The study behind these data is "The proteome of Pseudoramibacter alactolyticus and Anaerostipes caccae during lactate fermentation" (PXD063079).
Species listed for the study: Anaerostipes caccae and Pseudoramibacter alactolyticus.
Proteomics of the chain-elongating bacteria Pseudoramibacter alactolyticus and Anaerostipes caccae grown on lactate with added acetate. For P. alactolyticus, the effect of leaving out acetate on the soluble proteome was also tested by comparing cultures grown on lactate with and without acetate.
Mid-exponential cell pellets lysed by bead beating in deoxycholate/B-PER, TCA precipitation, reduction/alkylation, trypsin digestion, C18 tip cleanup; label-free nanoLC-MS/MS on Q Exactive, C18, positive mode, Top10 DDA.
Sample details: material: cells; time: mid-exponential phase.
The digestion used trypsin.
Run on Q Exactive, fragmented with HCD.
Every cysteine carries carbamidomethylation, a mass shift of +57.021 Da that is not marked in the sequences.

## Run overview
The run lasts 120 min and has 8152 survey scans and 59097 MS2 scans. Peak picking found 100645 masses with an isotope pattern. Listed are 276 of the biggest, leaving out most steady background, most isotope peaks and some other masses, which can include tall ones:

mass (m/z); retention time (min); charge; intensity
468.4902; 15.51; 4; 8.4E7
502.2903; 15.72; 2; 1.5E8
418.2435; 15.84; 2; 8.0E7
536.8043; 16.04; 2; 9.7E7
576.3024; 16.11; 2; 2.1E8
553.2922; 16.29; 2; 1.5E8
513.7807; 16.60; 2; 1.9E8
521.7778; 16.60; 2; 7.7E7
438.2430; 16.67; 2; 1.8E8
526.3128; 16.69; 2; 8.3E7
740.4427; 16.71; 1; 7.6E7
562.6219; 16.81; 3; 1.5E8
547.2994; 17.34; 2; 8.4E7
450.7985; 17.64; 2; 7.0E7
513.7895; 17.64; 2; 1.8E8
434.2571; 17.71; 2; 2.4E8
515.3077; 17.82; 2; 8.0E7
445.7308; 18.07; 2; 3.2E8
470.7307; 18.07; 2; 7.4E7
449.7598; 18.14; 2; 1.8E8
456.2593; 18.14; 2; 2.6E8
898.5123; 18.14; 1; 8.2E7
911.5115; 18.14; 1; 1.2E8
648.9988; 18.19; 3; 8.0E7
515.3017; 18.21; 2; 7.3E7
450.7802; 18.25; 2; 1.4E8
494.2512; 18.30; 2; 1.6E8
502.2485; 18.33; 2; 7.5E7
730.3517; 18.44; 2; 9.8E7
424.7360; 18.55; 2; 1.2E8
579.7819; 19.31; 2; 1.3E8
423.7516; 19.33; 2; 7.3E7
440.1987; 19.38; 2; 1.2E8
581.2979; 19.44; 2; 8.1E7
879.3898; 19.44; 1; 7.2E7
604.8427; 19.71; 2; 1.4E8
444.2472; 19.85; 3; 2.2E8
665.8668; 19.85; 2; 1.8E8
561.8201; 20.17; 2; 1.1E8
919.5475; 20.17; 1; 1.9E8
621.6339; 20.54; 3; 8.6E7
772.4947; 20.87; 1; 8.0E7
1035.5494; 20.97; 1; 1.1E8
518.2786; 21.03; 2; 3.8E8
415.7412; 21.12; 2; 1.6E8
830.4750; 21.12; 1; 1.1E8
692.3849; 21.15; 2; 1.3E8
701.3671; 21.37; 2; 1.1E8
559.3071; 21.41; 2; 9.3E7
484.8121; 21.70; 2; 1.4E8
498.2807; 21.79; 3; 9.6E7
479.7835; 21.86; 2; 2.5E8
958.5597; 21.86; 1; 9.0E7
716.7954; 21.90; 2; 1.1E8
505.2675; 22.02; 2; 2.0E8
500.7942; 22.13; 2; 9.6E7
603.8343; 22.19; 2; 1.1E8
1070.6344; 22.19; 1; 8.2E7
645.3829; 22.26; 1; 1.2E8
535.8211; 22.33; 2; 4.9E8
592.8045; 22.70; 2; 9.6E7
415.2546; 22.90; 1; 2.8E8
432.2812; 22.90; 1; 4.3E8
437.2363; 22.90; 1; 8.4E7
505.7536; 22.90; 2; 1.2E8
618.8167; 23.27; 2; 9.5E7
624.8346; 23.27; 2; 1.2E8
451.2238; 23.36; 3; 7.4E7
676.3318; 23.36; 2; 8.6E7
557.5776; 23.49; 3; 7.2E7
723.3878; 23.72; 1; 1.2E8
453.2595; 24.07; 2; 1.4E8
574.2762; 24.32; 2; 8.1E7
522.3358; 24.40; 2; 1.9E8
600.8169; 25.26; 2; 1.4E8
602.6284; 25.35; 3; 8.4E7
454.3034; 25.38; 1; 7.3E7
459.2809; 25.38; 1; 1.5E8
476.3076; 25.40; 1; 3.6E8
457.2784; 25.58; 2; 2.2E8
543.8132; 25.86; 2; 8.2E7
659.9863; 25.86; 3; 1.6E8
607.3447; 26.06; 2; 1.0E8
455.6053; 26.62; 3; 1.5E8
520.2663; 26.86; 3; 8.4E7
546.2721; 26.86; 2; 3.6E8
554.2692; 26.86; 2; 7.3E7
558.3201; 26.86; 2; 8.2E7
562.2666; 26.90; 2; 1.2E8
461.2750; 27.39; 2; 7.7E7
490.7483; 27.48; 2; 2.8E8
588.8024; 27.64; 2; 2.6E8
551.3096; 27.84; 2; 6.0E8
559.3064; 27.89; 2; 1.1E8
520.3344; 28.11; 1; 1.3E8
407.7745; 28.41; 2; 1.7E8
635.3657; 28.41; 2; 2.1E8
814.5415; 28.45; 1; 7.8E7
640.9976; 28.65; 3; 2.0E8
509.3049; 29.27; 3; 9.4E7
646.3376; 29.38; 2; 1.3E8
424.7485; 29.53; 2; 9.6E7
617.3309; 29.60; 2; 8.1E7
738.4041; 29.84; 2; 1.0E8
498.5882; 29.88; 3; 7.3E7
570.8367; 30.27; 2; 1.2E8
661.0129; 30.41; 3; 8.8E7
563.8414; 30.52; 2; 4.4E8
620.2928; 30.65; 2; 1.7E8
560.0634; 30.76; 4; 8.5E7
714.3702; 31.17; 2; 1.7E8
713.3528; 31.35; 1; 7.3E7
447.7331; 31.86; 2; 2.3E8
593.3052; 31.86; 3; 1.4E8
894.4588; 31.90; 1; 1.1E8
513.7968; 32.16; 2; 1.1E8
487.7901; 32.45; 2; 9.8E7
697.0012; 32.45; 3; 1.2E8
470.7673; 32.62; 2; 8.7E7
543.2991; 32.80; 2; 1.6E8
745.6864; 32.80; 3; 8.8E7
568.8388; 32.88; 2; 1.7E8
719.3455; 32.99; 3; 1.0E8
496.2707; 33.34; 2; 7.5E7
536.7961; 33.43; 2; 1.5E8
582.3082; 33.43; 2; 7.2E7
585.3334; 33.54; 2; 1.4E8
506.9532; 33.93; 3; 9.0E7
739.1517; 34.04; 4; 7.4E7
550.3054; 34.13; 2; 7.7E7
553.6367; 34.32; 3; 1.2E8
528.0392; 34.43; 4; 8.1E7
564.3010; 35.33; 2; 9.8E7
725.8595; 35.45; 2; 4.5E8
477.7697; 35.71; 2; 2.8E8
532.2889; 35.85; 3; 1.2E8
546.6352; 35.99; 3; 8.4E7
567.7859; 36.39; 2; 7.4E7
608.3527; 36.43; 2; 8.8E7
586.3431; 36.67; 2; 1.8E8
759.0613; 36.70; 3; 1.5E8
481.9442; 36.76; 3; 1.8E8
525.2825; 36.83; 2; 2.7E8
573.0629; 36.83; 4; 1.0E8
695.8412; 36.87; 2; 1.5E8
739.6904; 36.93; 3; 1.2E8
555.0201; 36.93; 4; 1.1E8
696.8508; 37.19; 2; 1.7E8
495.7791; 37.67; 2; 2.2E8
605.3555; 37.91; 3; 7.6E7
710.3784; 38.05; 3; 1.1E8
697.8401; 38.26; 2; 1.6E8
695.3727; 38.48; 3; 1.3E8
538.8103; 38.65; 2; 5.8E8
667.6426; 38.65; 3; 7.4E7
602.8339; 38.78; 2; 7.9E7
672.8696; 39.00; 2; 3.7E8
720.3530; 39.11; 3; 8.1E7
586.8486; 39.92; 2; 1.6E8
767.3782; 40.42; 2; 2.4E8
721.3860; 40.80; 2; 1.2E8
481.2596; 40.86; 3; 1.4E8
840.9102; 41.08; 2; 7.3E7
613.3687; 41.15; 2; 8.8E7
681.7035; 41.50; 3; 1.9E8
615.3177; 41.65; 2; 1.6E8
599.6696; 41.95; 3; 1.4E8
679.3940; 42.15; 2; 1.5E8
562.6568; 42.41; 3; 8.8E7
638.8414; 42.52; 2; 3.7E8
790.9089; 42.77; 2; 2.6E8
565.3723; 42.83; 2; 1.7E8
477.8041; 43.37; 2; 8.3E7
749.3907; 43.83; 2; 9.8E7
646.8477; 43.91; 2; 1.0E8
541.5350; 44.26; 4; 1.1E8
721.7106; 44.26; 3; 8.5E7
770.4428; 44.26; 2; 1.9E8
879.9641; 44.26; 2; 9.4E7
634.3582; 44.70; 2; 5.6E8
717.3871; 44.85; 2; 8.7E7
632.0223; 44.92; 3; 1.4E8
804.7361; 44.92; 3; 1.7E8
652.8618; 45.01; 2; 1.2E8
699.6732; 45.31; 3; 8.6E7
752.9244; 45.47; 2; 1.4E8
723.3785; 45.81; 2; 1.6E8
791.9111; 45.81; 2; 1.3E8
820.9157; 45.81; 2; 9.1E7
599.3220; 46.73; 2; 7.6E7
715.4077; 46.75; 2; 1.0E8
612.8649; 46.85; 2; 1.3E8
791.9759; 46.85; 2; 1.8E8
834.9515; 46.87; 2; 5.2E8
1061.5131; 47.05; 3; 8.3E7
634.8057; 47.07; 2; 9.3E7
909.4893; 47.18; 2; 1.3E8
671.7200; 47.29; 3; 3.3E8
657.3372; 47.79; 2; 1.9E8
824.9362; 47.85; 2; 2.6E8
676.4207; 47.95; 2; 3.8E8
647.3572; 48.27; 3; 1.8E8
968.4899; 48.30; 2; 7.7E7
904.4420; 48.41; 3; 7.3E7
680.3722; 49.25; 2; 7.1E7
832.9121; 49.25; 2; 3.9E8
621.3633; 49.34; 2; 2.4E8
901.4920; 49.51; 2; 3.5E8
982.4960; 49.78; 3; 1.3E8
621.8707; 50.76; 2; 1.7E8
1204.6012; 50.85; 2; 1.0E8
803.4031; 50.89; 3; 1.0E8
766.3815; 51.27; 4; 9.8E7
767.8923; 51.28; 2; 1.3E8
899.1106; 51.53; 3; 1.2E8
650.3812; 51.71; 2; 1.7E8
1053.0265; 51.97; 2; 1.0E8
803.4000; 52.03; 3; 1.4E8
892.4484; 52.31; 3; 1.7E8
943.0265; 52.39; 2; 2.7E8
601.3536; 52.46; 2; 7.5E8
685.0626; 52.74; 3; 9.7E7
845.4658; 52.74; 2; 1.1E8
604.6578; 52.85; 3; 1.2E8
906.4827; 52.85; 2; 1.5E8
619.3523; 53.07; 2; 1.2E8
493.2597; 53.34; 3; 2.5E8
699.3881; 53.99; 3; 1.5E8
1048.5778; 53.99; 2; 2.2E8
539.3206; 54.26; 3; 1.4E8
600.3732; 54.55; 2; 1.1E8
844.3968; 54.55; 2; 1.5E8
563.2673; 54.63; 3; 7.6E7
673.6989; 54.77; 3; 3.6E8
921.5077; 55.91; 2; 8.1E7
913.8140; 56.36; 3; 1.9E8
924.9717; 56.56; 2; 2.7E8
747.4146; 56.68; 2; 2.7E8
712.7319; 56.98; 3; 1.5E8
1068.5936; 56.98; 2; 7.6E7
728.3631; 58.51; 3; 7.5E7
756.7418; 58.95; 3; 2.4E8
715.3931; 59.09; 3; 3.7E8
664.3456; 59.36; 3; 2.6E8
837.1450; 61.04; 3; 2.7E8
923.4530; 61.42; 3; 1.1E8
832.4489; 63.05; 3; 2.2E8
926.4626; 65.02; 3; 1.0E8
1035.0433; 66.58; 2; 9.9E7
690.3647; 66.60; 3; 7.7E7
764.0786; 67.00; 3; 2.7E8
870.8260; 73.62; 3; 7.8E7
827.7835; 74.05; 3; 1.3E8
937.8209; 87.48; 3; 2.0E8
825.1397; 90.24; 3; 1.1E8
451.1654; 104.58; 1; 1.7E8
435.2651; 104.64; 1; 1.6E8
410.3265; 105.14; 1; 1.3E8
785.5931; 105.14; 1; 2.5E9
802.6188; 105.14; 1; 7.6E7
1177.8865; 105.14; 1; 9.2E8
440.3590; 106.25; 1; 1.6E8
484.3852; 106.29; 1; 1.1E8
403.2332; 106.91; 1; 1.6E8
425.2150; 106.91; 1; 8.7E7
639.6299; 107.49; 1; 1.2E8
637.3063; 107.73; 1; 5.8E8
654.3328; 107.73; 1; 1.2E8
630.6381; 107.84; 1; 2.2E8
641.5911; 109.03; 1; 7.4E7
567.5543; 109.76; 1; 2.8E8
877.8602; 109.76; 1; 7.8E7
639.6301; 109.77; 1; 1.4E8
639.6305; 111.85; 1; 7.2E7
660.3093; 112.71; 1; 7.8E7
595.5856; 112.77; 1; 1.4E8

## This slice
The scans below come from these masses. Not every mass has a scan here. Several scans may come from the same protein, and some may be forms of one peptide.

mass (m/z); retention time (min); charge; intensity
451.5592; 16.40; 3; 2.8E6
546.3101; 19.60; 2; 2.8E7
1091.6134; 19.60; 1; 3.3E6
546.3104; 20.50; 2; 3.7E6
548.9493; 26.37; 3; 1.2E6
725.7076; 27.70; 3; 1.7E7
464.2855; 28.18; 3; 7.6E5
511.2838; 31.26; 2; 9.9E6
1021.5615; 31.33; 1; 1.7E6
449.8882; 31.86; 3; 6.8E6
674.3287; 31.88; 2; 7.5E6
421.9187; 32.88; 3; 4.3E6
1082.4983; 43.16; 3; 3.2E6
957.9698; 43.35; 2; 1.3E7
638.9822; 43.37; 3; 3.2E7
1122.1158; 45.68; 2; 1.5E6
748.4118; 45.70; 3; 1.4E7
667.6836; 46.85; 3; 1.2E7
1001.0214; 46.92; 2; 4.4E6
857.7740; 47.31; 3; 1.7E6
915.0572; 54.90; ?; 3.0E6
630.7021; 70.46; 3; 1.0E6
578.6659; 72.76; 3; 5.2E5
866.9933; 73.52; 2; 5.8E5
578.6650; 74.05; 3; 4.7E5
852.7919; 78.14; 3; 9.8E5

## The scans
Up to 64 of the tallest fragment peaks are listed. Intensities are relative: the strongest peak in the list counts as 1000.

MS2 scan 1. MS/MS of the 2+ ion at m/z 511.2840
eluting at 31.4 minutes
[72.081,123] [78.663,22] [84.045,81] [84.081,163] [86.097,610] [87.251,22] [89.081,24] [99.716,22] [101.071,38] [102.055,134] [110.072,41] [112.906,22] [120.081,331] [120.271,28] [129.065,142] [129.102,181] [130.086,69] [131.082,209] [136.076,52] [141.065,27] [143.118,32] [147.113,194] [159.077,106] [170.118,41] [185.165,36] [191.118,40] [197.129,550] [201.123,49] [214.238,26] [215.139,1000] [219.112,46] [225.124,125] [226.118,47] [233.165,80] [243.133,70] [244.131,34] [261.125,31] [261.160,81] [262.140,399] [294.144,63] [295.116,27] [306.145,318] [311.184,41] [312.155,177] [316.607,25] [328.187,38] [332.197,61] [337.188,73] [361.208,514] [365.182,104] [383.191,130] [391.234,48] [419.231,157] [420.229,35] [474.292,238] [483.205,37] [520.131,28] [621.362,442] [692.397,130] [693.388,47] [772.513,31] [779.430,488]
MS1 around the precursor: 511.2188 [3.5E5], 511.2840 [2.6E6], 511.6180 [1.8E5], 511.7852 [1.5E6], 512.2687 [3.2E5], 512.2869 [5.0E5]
Peptide candidates:
1) EISAFIVDK | very high, 99%
From: Acyl-CoA dehydrogenase, C-terminal domain protein (ANACAC_00253, B0M9N1, Anaerostipes caccae)
Annotation:
72.081 Imm-V
84.045 Imm-E-H2O
84.081 Imm-K-NH3
86.097 Imm-L/I
102.055 a1
120.081 Imm-F
129.102 y1-H2O
130.086 y1-NH3
131.082 internal SA-CO
141.065 internal SA-H2O
147.113 y1
159.077 internal SA
191.118 internal AF-CO
201.123 internal IS
215.139 a2
219.112 internal AF
225.124 b2-H2O
233.165 internal FI-CO
243.133 b2
244.131 y2-H2O
261.160 internal FI
262.140 y2
306.145 internal SAF
311.184 y5 2+
312.155 b3-H2O
328.187 internal IVD
332.197 internal AFI
361.208 y3
383.191 b4-H2O
419.231 internal ISAF
474.292 y4
621.362 y5
692.397 y6
779.430 y7

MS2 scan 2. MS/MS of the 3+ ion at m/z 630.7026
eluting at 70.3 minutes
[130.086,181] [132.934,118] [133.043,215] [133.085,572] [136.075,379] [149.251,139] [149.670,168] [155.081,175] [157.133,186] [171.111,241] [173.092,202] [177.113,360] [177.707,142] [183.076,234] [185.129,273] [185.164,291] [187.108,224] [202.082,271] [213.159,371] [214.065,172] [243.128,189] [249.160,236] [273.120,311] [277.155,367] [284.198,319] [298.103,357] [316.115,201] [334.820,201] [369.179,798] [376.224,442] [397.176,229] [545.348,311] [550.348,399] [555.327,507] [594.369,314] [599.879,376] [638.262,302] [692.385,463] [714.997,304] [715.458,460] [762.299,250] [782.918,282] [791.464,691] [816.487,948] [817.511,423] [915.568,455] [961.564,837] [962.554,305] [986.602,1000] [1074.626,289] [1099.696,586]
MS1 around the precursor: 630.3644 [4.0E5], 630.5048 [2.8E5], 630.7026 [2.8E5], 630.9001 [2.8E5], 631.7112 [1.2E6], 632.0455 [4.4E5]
Peptide candidates:
1) EADVYIVIAVTGIIEKR picked at isotope +1 | very high, 99%
From: Acyl-CoA dehydrogenase, C-terminal domain protein (ANACAC_00253, B0M9N1, Anaerostipes caccae)
Annotation:
136.075 Imm-Y
173.092 a2
183.076 b2-H2O
284.198 internal VIA
298.103 b3-H2O
316.115 b3
376.224 internal VYI
397.176 b4-H2O
545.348 y4
550.348 y10 2+
599.879 y11 2+
715.458 y6
816.487 y7
915.568 y8
986.602 y9
1099.696 y10

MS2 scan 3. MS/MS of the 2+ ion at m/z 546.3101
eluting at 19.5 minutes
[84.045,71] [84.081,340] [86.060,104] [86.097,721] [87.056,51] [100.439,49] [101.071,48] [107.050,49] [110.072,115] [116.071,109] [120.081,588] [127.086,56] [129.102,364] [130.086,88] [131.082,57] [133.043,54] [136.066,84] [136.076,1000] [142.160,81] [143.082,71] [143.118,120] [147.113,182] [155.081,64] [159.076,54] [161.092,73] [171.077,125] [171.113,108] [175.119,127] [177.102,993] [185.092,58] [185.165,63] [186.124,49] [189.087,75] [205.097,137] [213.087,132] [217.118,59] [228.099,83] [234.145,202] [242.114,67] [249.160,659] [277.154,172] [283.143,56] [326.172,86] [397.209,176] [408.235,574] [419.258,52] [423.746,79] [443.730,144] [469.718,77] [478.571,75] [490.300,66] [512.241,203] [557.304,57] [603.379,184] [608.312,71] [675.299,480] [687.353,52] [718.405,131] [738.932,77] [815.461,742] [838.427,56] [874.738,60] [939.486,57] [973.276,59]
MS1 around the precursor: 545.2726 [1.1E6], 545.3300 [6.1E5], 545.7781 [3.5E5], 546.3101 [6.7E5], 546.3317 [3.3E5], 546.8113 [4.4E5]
Peptide candidates:
1) YLPDLASGKK | very high, 99%
From: Acyl-CoA dehydrogenase, C-terminal domain protein (ANACAC_00253, B0M9N1, Anaerostipes caccae)
Annotation:
84.081 Imm-K-NH3
86.097 Imm-L/I
129.102 y1-H2O
130.086 y1-NH3
131.082 internal AS-CO
136.076 Imm-Y
147.113 y1
159.076 internal AS
185.092 internal PD-CO
186.124 internal GK
213.087 internal PD
249.160 a2
277.154 b2
326.172 internal LPD
397.209 internal PDLA
408.235 y8 2+
419.258 y4
490.300 y5
603.379 y6
718.405 y7
815.461 y8

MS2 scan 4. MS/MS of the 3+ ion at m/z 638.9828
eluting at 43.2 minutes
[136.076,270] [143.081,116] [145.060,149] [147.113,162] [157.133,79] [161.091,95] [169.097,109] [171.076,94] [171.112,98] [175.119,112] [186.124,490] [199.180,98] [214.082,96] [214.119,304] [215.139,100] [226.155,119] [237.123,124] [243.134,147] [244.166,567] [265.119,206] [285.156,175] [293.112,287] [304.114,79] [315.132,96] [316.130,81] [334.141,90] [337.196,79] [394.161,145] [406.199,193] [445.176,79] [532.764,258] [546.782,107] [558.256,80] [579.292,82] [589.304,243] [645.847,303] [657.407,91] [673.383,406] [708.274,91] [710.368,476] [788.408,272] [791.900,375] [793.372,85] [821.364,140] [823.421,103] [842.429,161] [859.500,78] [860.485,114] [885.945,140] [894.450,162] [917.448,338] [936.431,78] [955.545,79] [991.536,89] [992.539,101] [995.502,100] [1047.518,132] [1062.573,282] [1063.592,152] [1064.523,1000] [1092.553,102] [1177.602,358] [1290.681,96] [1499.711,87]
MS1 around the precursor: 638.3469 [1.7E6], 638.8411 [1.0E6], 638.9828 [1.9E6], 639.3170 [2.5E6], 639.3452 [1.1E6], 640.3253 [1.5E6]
Peptide candidates:
1) GSSTYELIFEDCRIPK | very high, 99%
From: Acyl-CoA dehydrogenase, C-terminal domain protein (ANACAC_00253, B0M9N1, Anaerostipes caccae)
Annotation:
136.076 Imm-Y
145.060 b2
147.113 y1
214.082 b3-H2O
215.139 internal EL-CO
226.155 y2-H2O
237.123 internal TY-CO
243.134 internal EL
244.166 y2
265.119 internal TY
293.112 internal YE
315.132 b4-H2O
337.196 y5 2+
394.161 internal TYE
406.199 internal YEL
532.764 y8 2+
589.304 y9 2+
645.847 y10 2+
673.383 y5
710.368 y11 2+
788.408 y6
791.900 y12 2+
842.429 y13 2+
885.945 y14 2+
917.448 y7
1064.523 y8
1177.602 y9
1290.681 y10

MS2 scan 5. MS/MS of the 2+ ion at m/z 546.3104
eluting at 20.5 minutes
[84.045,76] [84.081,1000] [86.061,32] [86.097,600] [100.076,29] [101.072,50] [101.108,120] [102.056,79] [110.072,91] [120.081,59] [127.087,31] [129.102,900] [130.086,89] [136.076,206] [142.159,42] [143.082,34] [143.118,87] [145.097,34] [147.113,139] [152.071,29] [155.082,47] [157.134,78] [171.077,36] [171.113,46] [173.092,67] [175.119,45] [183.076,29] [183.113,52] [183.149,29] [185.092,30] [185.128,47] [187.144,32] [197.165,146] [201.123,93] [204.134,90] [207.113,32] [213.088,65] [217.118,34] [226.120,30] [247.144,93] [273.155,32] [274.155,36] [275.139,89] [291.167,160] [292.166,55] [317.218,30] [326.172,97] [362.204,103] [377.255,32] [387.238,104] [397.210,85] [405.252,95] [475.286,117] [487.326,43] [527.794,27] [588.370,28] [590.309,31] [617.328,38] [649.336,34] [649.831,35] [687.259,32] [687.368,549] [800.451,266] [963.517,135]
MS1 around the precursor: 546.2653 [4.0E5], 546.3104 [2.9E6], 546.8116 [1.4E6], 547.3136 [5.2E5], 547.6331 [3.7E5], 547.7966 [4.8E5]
Peptide candidates:
1) KYLPDLASGK | very high, 99%
From: Acyl-CoA dehydrogenase, C-terminal domain protein (ANACAC_00253, B0M9N1, Anaerostipes caccae)
Annotation:
84.081 Imm-K-NH3
86.097 Imm-L/I
101.108 a1
129.102 y1-H2O
130.086 y1-NH3
136.076 Imm-Y
147.113 y1
157.134 internal LA-CO
185.092 internal PD-CO
185.128 internal LA
204.134 y2
213.088 internal PD
273.155 y3-H2O
274.155 b2-H2O
275.139 b2-NH3
291.167 y3
292.166 b2
326.172 internal LPD
362.204 y4
377.255 a3
387.238 b3-H2O
397.210 internal PDLA
405.252 b3
475.286 y5
590.309 y6
617.328 b5
687.368 y7
800.451 y8
963.517 y9

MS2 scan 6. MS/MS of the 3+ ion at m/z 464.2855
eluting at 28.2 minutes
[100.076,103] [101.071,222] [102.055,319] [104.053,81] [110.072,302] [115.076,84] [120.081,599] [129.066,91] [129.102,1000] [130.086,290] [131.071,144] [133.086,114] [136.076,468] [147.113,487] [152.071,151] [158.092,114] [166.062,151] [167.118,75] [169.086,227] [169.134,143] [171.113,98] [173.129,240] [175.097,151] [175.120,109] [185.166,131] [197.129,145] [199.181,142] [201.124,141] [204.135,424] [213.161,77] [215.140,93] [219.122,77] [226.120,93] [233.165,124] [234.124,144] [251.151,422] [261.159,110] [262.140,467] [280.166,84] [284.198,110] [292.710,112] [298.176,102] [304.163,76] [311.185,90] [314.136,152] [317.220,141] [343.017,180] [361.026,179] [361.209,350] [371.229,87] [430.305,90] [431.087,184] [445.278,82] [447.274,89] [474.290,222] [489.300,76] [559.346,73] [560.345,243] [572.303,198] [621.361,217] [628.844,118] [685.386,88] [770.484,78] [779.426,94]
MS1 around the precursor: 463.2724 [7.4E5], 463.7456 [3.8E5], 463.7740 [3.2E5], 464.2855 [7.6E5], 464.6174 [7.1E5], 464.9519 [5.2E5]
Against scan 1, the neutral mass is about 369.28 Da heavier. Shared peaks include that scan's y1, y2, y3, y4, y5, y5 2+ and y7.
Peptide candidates:
1) KLKEISAFIVDK | high, 90%
From: Acyl-CoA dehydrogenase, C-terminal domain protein (ANACAC_00253, B0M9N1, Anaerostipes caccae)
Annotation:
102.055 Imm-E
120.081 Imm-F
129.102 y1-H2O
130.086 y1-NH3
147.113 y1
262.140 y2
311.185 y5 2+
361.209 y3
371.229 internal LKE
474.290 y4
621.361 y5
770.484 b7
779.426 y7

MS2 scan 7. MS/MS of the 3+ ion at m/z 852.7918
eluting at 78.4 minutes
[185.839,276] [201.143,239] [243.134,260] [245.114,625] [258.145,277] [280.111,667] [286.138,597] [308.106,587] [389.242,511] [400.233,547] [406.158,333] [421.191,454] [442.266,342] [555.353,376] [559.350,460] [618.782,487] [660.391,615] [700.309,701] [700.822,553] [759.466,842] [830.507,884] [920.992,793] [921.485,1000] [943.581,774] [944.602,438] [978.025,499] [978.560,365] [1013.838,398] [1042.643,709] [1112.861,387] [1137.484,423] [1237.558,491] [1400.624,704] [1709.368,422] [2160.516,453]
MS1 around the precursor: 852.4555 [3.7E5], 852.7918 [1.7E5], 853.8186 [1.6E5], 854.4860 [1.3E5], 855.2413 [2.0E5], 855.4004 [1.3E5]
Peptide candidates:
1) CFITN(+0.98)GKEADVYIVIAVTGIIEK picked at isotope +2 | high, 90%
From: Acyl-CoA dehydrogenase, C-terminal domain protein (ANACAC_00253, B0M9N1, Anaerostipes caccae)
Annotation:
243.134 internal IE
258.145 y2-H2O
280.111 a2
286.138 internal ADV
308.106 b2
389.242 y3
421.191 b3
559.350 y5
618.782 b11 2+
660.391 y6
700.309 b12 2+
759.466 y7
830.507 y8
943.581 y9
1042.643 y10
1137.484 b10

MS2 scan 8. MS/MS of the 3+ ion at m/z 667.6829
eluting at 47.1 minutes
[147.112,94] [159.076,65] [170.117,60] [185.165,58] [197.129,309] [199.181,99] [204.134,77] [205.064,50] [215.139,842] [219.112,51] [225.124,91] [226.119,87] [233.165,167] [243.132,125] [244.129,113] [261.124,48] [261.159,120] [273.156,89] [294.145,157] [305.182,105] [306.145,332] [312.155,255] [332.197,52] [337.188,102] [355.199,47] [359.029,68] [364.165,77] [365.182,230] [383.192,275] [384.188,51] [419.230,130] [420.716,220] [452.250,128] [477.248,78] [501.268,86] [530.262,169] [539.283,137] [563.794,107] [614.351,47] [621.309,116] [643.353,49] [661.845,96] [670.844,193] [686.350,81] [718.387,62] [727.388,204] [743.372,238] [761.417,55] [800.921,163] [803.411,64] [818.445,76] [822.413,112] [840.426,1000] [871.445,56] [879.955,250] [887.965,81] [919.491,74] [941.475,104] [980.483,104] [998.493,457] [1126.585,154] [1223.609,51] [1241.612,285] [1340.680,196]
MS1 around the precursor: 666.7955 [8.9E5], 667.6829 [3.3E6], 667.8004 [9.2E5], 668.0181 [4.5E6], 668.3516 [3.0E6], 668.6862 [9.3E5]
Compared with scan 1, this peptide measures about 979.47 Da heavier. The peaks in common include scan 1's b2 and y1. Moved by the same mass, divided by the ion's charge: that scan's y2 to 1241.612 (y12 here), y3 to 1340.680 (y13 here), y5 2+ to 800.921 (y15 2+ here).
Peptide candidates:
1) EISAFIVDKGTPGFSFGTK | very high, 99%
From: Acyl-CoA dehydrogenase, C-terminal domain protein (ANACAC_00253, B0M9N1, Anaerostipes caccae)
Annotation:
147.112 y1
159.076 internal SA
215.139 a2
219.112 internal AF
225.124 b2-H2O
233.165 internal FI-CO
243.132 b2
244.129 internal DK
261.159 internal FI
305.182 y3
306.145 internal SAF
312.155 b3-H2O
332.197 internal AFI
383.192 b4-H2O
419.230 internal ISAF
420.716 y8 2+
452.250 y4
530.262 b5-H2O
539.283 y5
563.794 y11 2+
621.309 y12 2+
661.845 y13-H2O 2+
670.844 y13 2+
686.350 y6
718.387 y14-H2O 2+
727.388 y14 2+
743.372 y7
800.921 y15 2+
822.413 y8-H2O
840.426 y8
871.445 y17-NH3 2+
879.955 y17 2+
941.475 y9
980.483 y10-H2O
998.493 y10
1126.585 y11
1223.609 y12-H2O
1241.612 y12
1340.680 y13

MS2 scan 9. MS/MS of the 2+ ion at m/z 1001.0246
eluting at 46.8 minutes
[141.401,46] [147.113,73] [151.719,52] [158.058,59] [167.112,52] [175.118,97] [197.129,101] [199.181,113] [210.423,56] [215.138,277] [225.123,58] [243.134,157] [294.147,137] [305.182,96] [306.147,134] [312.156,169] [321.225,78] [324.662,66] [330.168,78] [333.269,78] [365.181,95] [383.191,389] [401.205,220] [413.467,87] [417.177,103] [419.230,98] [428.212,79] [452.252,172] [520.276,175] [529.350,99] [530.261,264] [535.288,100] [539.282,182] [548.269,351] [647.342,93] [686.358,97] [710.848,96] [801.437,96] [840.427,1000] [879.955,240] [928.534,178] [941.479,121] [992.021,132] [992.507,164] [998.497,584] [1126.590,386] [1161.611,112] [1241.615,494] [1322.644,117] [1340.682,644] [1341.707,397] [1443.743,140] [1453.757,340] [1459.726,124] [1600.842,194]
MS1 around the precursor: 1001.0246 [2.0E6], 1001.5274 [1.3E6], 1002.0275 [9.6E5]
Same neutral mass as scan 8, at another charge and at about the same time. The peaks in common include scan 8's y6, y8, y9, y10, y11, y12, y13 and y17 2+.
Peptide candidates:
1) EISAFIVDKGTPGFSFGTK | very high, 99%
From: Acyl-CoA dehydrogenase, C-terminal domain protein (ANACAC_00253, B0M9N1, Anaerostipes caccae)
Annotation:
147.113 y1
215.138 a2
225.123 b2-H2O
243.134 b2
305.182 y3
306.147 internal SAF
312.156 b3-H2O
330.168 b3
383.191 b4-H2O
401.205 b4
419.230 internal ISAF
452.252 y4
520.276 a5
530.261 b5-H2O
539.282 y5
548.269 b5
686.358 y6
840.427 y8
879.955 y17 2+
941.479 y9
992.021 p-H2O 2+
992.507 p-NH3 2+
998.497 y10
1126.590 y11
1161.611 b11
1241.615 y12
1340.682 y13
1453.757 y14
1600.842 y15

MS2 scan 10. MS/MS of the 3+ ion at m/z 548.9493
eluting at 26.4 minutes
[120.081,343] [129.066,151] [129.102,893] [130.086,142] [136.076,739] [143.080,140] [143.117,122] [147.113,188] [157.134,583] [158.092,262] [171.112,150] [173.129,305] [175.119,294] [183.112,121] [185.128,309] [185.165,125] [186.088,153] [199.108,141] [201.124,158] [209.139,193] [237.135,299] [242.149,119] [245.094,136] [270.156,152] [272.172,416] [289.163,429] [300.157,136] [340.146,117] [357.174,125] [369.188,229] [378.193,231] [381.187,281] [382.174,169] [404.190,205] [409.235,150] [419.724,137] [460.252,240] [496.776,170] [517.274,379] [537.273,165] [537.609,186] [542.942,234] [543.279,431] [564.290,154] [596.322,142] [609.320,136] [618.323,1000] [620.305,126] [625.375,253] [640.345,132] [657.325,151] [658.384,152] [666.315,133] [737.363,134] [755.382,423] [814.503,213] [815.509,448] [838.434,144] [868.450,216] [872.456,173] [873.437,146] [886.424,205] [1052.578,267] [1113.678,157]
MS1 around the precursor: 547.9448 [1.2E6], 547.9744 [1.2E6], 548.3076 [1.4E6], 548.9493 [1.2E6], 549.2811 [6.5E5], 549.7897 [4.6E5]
Peptide candidates:
1) QGKGFGIAMHTLDGGR | very high, 99%
From: Acyl-CoA dehydrogenase, C-terminal domain protein (ANACAC_00253, B0M9N1, Anaerostipes caccae)
Annotation:
120.081 Imm-F
158.092 a2
175.119 y1
186.088 b2
242.149 internal GIA
289.163 y3
340.146 internal AMH
369.188 y7-H2O 2+
378.193 y7 2+
404.190 y4
517.274 y5
542.942 p-H2O 3+
543.279 p-NH3 3+
564.290 y11 2+
618.323 y6
657.325 y13-H2O 2+
755.382 y7
873.437 b9-NH3
886.424 y8

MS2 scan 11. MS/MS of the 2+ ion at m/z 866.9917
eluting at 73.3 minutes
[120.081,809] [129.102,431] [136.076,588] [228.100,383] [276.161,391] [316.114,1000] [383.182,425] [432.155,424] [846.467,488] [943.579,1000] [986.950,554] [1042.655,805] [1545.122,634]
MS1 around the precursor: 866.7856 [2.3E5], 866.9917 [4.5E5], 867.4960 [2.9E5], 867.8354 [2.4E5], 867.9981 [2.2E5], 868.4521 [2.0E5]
Peptide candidates:
1) EADVYIVIAVTGIIEK | low, 60%
From: Acyl-CoA dehydrogenase, C-terminal domain protein (ANACAC_00253, B0M9N1, Anaerostipes caccae), if the peptide is right
Annotation:
129.102 y1-H2O
136.076 Imm-Y
316.114 b3
943.579 y9
1042.655 y10

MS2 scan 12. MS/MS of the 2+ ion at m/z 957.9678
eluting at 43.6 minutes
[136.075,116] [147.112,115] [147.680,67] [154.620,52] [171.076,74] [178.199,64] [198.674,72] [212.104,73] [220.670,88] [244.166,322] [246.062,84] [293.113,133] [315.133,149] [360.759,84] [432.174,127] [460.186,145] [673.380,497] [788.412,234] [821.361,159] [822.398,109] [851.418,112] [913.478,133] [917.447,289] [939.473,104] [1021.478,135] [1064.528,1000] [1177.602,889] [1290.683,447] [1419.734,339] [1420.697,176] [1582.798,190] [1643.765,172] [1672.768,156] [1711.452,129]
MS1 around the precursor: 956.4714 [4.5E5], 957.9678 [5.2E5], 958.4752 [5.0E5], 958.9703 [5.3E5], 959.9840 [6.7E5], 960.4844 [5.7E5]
Same neutral mass as scan 4, in a different charge state and at about the same time. Recurring here: that scan's y1, y2, y5, y6, y7, y8, y9 and y10.
Peptide candidates:
1) GSSTYELIFEDCRIPK | very high, 99%
From: Acyl-CoA dehydrogenase, C-terminal domain protein (ANACAC_00253, B0M9N1, Anaerostipes caccae)
Annotation:
136.075 Imm-Y
147.112 y1
244.166 y2
293.113 internal YE
315.133 b4-H2O
673.380 y5
788.412 y6
851.418 b8
917.447 y7
1064.528 y8
1177.602 y9
1290.683 y10
1419.734 y11
1582.798 y12

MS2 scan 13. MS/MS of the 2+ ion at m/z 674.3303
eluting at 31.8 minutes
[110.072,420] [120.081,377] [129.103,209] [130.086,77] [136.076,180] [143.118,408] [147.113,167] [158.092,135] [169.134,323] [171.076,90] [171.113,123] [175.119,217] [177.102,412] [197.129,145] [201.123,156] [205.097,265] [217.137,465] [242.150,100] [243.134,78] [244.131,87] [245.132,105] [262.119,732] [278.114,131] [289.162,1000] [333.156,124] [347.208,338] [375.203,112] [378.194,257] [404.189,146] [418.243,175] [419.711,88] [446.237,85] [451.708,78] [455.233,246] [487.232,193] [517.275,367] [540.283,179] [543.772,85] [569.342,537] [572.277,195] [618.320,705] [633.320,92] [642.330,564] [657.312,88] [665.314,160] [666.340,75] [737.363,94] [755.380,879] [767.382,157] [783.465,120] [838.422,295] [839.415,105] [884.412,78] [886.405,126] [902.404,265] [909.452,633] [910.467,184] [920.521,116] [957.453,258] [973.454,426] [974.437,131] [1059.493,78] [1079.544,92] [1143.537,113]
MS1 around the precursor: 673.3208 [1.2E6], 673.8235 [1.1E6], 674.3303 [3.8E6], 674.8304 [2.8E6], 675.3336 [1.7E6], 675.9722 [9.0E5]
Compared with scan 10, this peptide measures about 297.18 Da lighter. The peaks in common include that scan's y1, y3, y4, y5, y6, y7 and y7 2+.
Peptide candidates:
1) GFGIAM(+15.99)HTLDGGR | very high, 99%
From: Acyl-CoA dehydrogenase, C-terminal domain protein (ANACAC_00253, B0M9N1, Anaerostipes caccae)
Annotation:
110.072 Imm-H
120.081 Imm-F
143.118 internal GI-CO
158.092 y1-NH3
171.113 internal GI
175.119 y1
177.102 a2
205.097 b2
242.150 internal GIA
262.119 b3
289.162 y3
347.208 a4
375.203 b4
378.194 y7 2+
404.189 y4
418.243 a5
419.711 y8-CH4SO 2+
446.237 b5
451.708 y8 2+
455.233 y9-CH4SO 2+
487.232 y9 2+
517.275 y5
540.283 y11-CH4SO 2+
543.772 y10 2+
572.277 y11 2+
618.320 y6
642.330 p-CH4SO 2+
665.314 p-H2O 2+
666.340 b7-CH4SO
737.363 y7-H2O
755.380 y7
767.382 b8-CH4SO
838.422 y8-CH4SO
884.412 y8-H2O
902.404 y8
909.452 y9-CH4SO
973.454 y9
1059.493 b10

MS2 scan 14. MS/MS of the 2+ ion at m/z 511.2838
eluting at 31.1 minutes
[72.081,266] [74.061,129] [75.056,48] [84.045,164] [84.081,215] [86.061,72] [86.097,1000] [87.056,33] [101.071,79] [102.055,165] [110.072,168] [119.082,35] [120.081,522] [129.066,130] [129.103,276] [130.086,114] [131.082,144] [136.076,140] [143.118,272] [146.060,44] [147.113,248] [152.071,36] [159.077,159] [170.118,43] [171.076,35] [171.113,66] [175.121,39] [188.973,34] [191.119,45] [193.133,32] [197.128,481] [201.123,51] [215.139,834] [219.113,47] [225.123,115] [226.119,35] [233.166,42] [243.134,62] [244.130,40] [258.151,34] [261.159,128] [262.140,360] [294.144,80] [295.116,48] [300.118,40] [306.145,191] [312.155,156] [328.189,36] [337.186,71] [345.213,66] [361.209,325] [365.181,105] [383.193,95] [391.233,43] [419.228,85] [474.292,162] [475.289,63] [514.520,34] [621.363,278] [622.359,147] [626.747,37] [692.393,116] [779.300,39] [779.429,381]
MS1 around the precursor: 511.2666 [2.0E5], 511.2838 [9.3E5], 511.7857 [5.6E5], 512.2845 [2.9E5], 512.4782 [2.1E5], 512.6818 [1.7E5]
Same precursor as scan 1 and at about the same time. Recurring here: that scan's b2, y1, y2, y3, y4, y5, y6 and y7.
Peptide candidates:
1) EISAFIVDK | very high, 99%
From: Acyl-CoA dehydrogenase, C-terminal domain protein (ANACAC_00253, B0M9N1, Anaerostipes caccae)
Annotation:
72.081 Imm-V
84.045 Imm-E-H2O
84.081 Imm-K-NH3
86.097 Imm-L/I
102.055 a1
120.081 Imm-F
129.103 y1-H2O
130.086 y1-NH3
131.082 internal SA-CO
147.113 y1
159.077 internal SA
191.119 internal AF-CO
201.123 internal IS
215.139 a2
219.113 internal AF
225.123 b2-H2O
233.166 internal FI-CO
243.134 b2
244.130 y2-H2O
261.159 internal FI
262.140 y2
306.145 internal SAF
312.155 b3-H2O
328.189 internal IVD
361.209 y3
383.193 b4-H2O
419.228 internal ISAF
474.292 y4
621.363 y5
692.393 y6
779.429 y7

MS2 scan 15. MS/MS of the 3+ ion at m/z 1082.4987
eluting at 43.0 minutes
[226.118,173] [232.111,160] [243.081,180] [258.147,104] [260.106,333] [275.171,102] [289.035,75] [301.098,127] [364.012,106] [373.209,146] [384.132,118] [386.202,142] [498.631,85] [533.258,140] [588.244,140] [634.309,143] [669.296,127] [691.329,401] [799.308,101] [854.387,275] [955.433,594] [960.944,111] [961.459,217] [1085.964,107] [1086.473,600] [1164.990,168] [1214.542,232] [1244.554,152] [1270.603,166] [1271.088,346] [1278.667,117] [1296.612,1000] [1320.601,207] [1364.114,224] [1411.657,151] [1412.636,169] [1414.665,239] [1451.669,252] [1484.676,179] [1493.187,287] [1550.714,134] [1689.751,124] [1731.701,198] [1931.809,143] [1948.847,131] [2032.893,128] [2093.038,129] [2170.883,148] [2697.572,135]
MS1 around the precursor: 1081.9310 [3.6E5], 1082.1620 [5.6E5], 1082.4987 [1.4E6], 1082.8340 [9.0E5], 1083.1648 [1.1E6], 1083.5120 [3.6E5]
Peptide candidates:
1) VCGTTSVIVSAHTSLCCDPIMTYGTEEQK picked at isotope +1 | high, 90%
From: Acyl-CoA dehydrogenase, C-terminal domain protein (ANACAC_00253, B0M9N1, Anaerostipes caccae)
Annotation:
232.111 a2
258.147 y2-NH3
260.106 b2
275.171 y2
386.202 y3-H2O
533.258 y4
588.244 b6-H2O
634.309 y5
691.329 y6
854.387 y7
955.433 y8
1086.473 y9
1296.612 y11
1411.657 y12
1484.676 y27-NH3 2+
1493.187 y27 2+
1731.701 y14
1931.809 y16
1948.847 b18
2032.893 y17

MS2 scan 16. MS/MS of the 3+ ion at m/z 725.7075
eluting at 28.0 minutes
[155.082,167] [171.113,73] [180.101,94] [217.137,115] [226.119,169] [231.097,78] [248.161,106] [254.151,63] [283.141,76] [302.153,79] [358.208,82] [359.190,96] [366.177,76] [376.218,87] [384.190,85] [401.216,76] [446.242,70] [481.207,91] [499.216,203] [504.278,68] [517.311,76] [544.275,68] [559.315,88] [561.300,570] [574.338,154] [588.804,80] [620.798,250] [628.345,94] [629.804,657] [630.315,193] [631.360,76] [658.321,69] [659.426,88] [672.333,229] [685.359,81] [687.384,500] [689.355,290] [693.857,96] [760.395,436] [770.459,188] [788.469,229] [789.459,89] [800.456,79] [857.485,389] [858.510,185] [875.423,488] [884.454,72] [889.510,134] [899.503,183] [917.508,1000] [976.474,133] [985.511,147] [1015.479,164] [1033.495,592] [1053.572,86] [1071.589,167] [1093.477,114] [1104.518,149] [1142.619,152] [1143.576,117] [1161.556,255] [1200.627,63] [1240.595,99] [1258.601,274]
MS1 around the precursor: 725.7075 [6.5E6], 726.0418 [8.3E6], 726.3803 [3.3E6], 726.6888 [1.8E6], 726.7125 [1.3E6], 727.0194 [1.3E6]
Peptide candidates:
1) KLGAFGLTEPGAGTDAQGQQTK | very high, 99%
From: Acyl-CoA dehydrogenase, C-terminal domain protein (ANACAC_00253, B0M9N1, Anaerostipes caccae)
Annotation:
155.082 internal PG
171.113 internal LG
180.101 y3-NH3 2+
226.119 internal PGA
231.097 internal TE
248.161 y2
283.141 internal PGAG
358.208 y3-H2O
359.190 y3-NH3
376.218 y3
384.190 internal PGAGT
499.216 internal PGAGTD
504.278 y4
517.311 b5
544.275 y5-NH3
561.300 y5
574.338 b6
620.798 y13-H2O 2+
629.804 y13 2+
672.333 y6-NH3
689.355 y6
760.395 y7
770.459 b8-H2O
788.469 b8
875.423 y8
889.510 a9
899.503 b9-H2O
917.508 b9
976.474 y9
1015.479 y10-H2O
1033.495 y10
1053.572 b11-H2O
1071.589 b11
1104.518 y11
1142.619 b12
1161.556 y12
1240.595 y13-H2O
1258.601 y13

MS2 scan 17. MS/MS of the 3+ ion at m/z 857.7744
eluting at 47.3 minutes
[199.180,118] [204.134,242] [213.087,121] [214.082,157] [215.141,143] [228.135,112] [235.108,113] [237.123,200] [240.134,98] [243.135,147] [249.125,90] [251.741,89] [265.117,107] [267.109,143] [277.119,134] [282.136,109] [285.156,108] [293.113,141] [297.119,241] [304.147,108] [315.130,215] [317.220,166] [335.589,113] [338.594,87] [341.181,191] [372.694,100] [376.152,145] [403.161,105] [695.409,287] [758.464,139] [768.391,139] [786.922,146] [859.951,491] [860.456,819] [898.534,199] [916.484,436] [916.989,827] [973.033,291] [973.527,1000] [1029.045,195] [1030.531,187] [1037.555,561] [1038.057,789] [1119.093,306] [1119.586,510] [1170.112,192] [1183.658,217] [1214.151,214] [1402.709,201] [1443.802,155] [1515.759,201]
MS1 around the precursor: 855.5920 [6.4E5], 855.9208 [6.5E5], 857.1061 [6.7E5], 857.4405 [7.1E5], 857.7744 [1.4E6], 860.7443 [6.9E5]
Peptide candidates:
1) GSSTYELIFEDCRIPKENLLGK picked at isotope +2 | high, 90%
From: Acyl-CoA dehydrogenase, C-terminal domain protein (ANACAC_00253, B0M9N1, Anaerostipes caccae)
Annotation:
204.134 y2
214.082 b3-H2O
315.130 b4-H2O
317.220 y3
695.409 internal PKENLL
859.951 y14 2+
860.456 y14 2+ M+1
898.534 y8
916.484 y15 2+
916.989 y15 2+ M+1
973.033 y16 2+
973.527 y16 2+ M+1
1029.045 y17-NH3 2+
1037.555 y17 2+
1038.057 y17 2+ M+1
1119.093 y18 2+
1119.586 y18 2+ M+1

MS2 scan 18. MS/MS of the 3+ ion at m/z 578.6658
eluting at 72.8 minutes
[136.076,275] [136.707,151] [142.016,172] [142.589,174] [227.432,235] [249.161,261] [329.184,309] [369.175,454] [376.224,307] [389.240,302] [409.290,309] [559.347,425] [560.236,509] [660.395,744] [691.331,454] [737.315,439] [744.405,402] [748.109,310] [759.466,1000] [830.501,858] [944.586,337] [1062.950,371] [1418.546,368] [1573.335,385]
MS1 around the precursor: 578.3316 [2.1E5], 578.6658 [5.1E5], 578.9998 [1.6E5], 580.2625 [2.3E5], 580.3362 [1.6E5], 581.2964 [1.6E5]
Peptide candidates:
1) EADVYIVIAVTGIIEK picked at isotope +1 | high, 90%
From: Acyl-CoA dehydrogenase, C-terminal domain protein (ANACAC_00253, B0M9N1, Anaerostipes caccae)
Annotation:
136.076 Imm-Y
329.184 internal AVTG
376.224 internal VYI
389.240 y3
559.347 y5
560.236 b5-H2O
660.395 y6
691.331 b6
759.466 y7
830.501 y8

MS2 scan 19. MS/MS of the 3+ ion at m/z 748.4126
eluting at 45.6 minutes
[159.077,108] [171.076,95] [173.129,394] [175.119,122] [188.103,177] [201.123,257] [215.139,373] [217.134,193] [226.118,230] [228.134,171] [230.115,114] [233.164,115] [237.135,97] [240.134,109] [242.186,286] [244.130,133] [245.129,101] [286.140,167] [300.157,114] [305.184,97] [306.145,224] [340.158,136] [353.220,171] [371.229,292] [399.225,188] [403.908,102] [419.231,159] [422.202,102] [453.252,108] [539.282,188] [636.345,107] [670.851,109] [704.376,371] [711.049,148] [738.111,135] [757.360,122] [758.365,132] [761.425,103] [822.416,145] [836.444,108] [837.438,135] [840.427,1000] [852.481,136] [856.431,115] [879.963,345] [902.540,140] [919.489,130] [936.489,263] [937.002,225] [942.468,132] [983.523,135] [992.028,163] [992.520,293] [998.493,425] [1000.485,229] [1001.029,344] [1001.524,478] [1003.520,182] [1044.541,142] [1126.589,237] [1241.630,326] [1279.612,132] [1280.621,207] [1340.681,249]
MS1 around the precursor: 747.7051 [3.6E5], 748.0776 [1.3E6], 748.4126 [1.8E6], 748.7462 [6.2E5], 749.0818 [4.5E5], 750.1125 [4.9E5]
Peptide candidates:
1) LKEISAFIVDKGTPGFSFGTK picked at isotope +1 | very high, 99%
From: Acyl-CoA dehydrogenase, C-terminal domain protein (ANACAC_00253, B0M9N1, Anaerostipes caccae)
Annotation:
159.077 internal SA
173.129 internal IS-CO
201.123 internal IS
242.186 b2
244.130 internal DK
305.184 y3
306.145 internal SAF
353.220 b3-H2O
371.229 b3
419.231 internal ISAF
539.282 y5
670.851 y13 2+
822.416 y8-H2O
836.444 y16 2+
840.427 y8
852.481 b16 2+
879.963 y17 2+
902.540 b8
936.489 y18 2+
992.028 y19-H2O 2+
992.520 y19-NH3 2+
998.493 y10
1001.029 y19 2+
1001.524 y19 2+ M+1
1126.589 y11
1241.630 y12
1340.681 y13

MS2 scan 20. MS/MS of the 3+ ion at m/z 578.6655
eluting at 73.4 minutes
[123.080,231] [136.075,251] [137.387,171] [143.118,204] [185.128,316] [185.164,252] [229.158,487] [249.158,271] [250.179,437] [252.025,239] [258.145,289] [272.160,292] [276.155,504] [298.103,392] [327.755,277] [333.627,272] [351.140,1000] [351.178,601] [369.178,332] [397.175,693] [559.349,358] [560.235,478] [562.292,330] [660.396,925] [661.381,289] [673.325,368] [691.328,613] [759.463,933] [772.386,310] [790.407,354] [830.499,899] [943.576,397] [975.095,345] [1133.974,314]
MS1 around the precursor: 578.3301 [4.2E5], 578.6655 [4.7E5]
Peptide candidates:
1) EADVYIVIAVTGIIEK picked at isotope +1 | high, 90%
From: Acyl-CoA dehydrogenase, C-terminal domain protein (ANACAC_00253, B0M9N1, Anaerostipes caccae)
Annotation:
136.075 Imm-Y
185.128 internal IA
258.145 y2-H2O
272.160 internal AVT
276.155 y2
298.103 b3-H2O
397.175 b4-H2O
559.349 y5
560.235 b5-H2O
660.396 y6
673.325 b6-H2O
691.328 b6
759.463 y7
772.386 b7-H2O
790.407 b7
830.499 y8
943.576 y9

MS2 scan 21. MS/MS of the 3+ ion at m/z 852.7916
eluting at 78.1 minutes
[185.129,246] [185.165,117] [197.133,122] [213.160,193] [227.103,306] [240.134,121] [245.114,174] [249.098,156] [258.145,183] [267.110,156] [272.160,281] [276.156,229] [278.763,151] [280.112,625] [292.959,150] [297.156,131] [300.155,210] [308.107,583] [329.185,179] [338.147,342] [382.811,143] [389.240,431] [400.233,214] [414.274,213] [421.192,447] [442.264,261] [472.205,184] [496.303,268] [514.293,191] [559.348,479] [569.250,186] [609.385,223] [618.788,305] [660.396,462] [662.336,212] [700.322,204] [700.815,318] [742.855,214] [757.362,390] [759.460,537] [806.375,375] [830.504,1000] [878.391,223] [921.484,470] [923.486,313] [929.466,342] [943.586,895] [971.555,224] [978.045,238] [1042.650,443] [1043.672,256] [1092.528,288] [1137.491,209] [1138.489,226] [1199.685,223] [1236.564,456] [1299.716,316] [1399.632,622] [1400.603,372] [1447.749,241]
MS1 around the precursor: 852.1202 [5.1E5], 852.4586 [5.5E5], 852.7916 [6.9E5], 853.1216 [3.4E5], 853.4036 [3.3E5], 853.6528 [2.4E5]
Peptide candidates:
1) CFITN(+0.98)GKEADVYIVIAVTGIIEK picked at isotope +2 | high, 90%
From: Acyl-CoA dehydrogenase, C-terminal domain protein (ANACAC_00253, B0M9N1, Anaerostipes caccae)
Annotation:
185.129 internal IA
185.165 internal IV-CO
213.160 internal IV
258.145 y2-H2O
272.160 internal AVT
276.156 y2
280.112 a2
308.107 b2
329.185 internal KEA
389.240 y3
421.192 b3
559.348 y5
569.250 b10 2+
618.788 b11 2+
660.396 y6
700.322 b12 2+
759.460 y7
830.504 y8
943.586 y9
1042.650 y10
1137.491 b10
1138.489 b10 M+1
1236.564 b11
1399.632 b12

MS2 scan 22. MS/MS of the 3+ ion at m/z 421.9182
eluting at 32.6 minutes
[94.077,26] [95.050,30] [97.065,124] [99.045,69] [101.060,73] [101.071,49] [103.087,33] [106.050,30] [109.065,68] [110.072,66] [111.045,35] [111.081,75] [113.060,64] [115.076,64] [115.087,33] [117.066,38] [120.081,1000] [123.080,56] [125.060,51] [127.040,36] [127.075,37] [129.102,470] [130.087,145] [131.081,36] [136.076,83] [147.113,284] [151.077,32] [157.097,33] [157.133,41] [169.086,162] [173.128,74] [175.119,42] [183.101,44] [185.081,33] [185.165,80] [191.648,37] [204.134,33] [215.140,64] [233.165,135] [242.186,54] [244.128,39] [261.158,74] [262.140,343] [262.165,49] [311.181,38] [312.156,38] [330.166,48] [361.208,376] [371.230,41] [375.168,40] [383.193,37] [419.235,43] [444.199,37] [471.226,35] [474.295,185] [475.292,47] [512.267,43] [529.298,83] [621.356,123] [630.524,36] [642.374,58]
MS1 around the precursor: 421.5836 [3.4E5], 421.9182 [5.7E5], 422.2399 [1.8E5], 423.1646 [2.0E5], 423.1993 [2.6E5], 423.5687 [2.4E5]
Peptide candidates:
1) LKEISAFIVDK picked at isotope +1 | very high, 99%
From: Acyl-CoA dehydrogenase, C-terminal domain protein (ANACAC_00253, B0M9N1, Anaerostipes caccae)
Annotation:
120.081 Imm-F
129.102 y1-H2O
130.087 y1-NH3
147.113 y1
233.165 internal FI-CO
242.186 b2
244.128 y2-H2O
261.158 internal FI
262.140 y2
311.181 y5 2+
312.156 internal EIS-H2O
330.166 internal EIS
361.208 y3
371.230 b3
474.295 y4
621.356 y5
642.374 b6

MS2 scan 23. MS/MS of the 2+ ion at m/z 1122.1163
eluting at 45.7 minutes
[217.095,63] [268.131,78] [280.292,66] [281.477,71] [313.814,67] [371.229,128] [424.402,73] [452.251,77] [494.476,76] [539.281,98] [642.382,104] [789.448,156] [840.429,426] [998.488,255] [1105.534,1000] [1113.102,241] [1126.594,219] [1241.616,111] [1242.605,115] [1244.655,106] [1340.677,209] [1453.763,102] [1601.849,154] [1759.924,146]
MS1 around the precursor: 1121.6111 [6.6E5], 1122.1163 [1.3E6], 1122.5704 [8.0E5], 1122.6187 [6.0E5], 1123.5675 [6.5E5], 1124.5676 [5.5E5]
Peptide candidates:
1) LKEISAFIVDKGTPGFSFGTK picked at isotope +1 | very high, 99%
From: Acyl-CoA dehydrogenase, C-terminal domain protein (ANACAC_00253, B0M9N1, Anaerostipes caccae)
Annotation:
371.229 b3
452.251 y4
539.281 y5
642.382 b6
789.448 b7
840.429 y8
998.488 y10
1113.102 p-NH3 2+
1126.594 y11
1241.616 y12
1340.677 y13
1453.763 y14

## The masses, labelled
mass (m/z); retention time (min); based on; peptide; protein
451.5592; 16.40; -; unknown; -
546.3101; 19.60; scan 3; YLPDLASGKK; Acyl-CoA dehydrogenase, C-terminal domain protein (B0M9N1)
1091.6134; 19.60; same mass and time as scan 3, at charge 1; YLPDLASGKK; Acyl-CoA dehydrogenase, C-terminal domain protein (B0M9N1)
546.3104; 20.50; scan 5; KYLPDLASGK; Acyl-CoA dehydrogenase, C-terminal domain protein (B0M9N1)
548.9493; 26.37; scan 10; QGKGFGIAMHTLDGGR; Acyl-CoA dehydrogenase, C-terminal domain protein (B0M9N1)
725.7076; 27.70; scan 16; KLGAFGLTEPGAGTDAQGQQTK; Acyl-CoA dehydrogenase, C-terminal domain protein (B0M9N1)
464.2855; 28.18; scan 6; KLKEISAFIVDK; Acyl-CoA dehydrogenase, C-terminal domain protein (B0M9N1)
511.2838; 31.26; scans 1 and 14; EISAFIVDK; Acyl-CoA dehydrogenase, C-terminal domain protein (B0M9N1)
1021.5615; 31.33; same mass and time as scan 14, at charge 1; EISAFIVDK; Acyl-CoA dehydrogenase, C-terminal domain protein (B0M9N1)
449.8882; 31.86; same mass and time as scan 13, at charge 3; GFGIAM(+15.99)HTLDGGR; Acyl-CoA dehydrogenase, C-terminal domain protein (B0M9N1)
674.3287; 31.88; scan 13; GFGIAM(+15.99)HTLDGGR; Acyl-CoA dehydrogenase, C-terminal domain protein (B0M9N1)
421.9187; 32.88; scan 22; LKEISAFIVDK picked at isotope +1; Acyl-CoA dehydrogenase, C-terminal domain protein (B0M9N1)
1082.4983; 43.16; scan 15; VCGTTSVIVSAHTSLCCDPIMTYGTEEQK picked at isotope +1; Acyl-CoA dehydrogenase, C-terminal domain protein (B0M9N1)
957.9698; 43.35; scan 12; GSSTYELIFEDCRIPK; Acyl-CoA dehydrogenase, C-terminal domain protein (B0M9N1)
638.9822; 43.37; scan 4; GSSTYELIFEDCRIPK; Acyl-CoA dehydrogenase, C-terminal domain protein (B0M9N1)
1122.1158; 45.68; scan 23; LKEISAFIVDKGTPGFSFGTK picked at isotope +1; Acyl-CoA dehydrogenase, C-terminal domain protein (B0M9N1)
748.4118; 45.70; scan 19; LKEISAFIVDKGTPGFSFGTK picked at isotope +1; Acyl-CoA dehydrogenase, C-terminal domain protein (B0M9N1)
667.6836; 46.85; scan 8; EISAFIVDKGTPGFSFGTK; Acyl-CoA dehydrogenase, C-terminal domain protein (B0M9N1)
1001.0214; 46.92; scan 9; EISAFIVDKGTPGFSFGTK; Acyl-CoA dehydrogenase, C-terminal domain protein (B0M9N1)
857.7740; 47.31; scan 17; GSSTYELIFEDCRIPKENLLGK picked at isotope +2; Acyl-CoA dehydrogenase, C-terminal domain protein (B0M9N1)
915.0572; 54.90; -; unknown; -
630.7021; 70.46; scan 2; EADVYIVIAVTGIIEKR picked at isotope +1; Acyl-CoA dehydrogenase, C-terminal domain protein (B0M9N1)
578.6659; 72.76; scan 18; EADVYIVIAVTGIIEK picked at isotope +1; Acyl-CoA dehydrogenase, C-terminal domain protein (B0M9N1)
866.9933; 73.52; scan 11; EADVYIVIAVTGIIEK (uncertain); Acyl-CoA dehydrogenase, C-terminal domain protein (B0M9N1), if the peptide is right
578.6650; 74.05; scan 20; EADVYIVIAVTGIIEK picked at isotope +1; Acyl-CoA dehydrogenase, C-terminal domain protein (B0M9N1)
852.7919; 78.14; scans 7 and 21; CFITN(+0.98)GKEADVYIVIAVTGIIEK picked at isotope +2; Acyl-CoA dehydrogenase, C-terminal domain protein (B0M9N1)

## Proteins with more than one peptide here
- Scans 1, 2, 3, 4, 5, 6, 7, 8, 9, 10, 12, 13, 14, 15, 16, 17, 18, 19, 20, 21, 22 and 23: 16 peptides of Acyl-CoA dehydrogenase, C-terminal domain protein (ANACAC_00253, B0M9N1, Anaerostipes caccae). These scans cover residues 79-107, 109-140, 155-178, 181-202 and 210-247 of its 383 residues. Scan 11 may belong here too.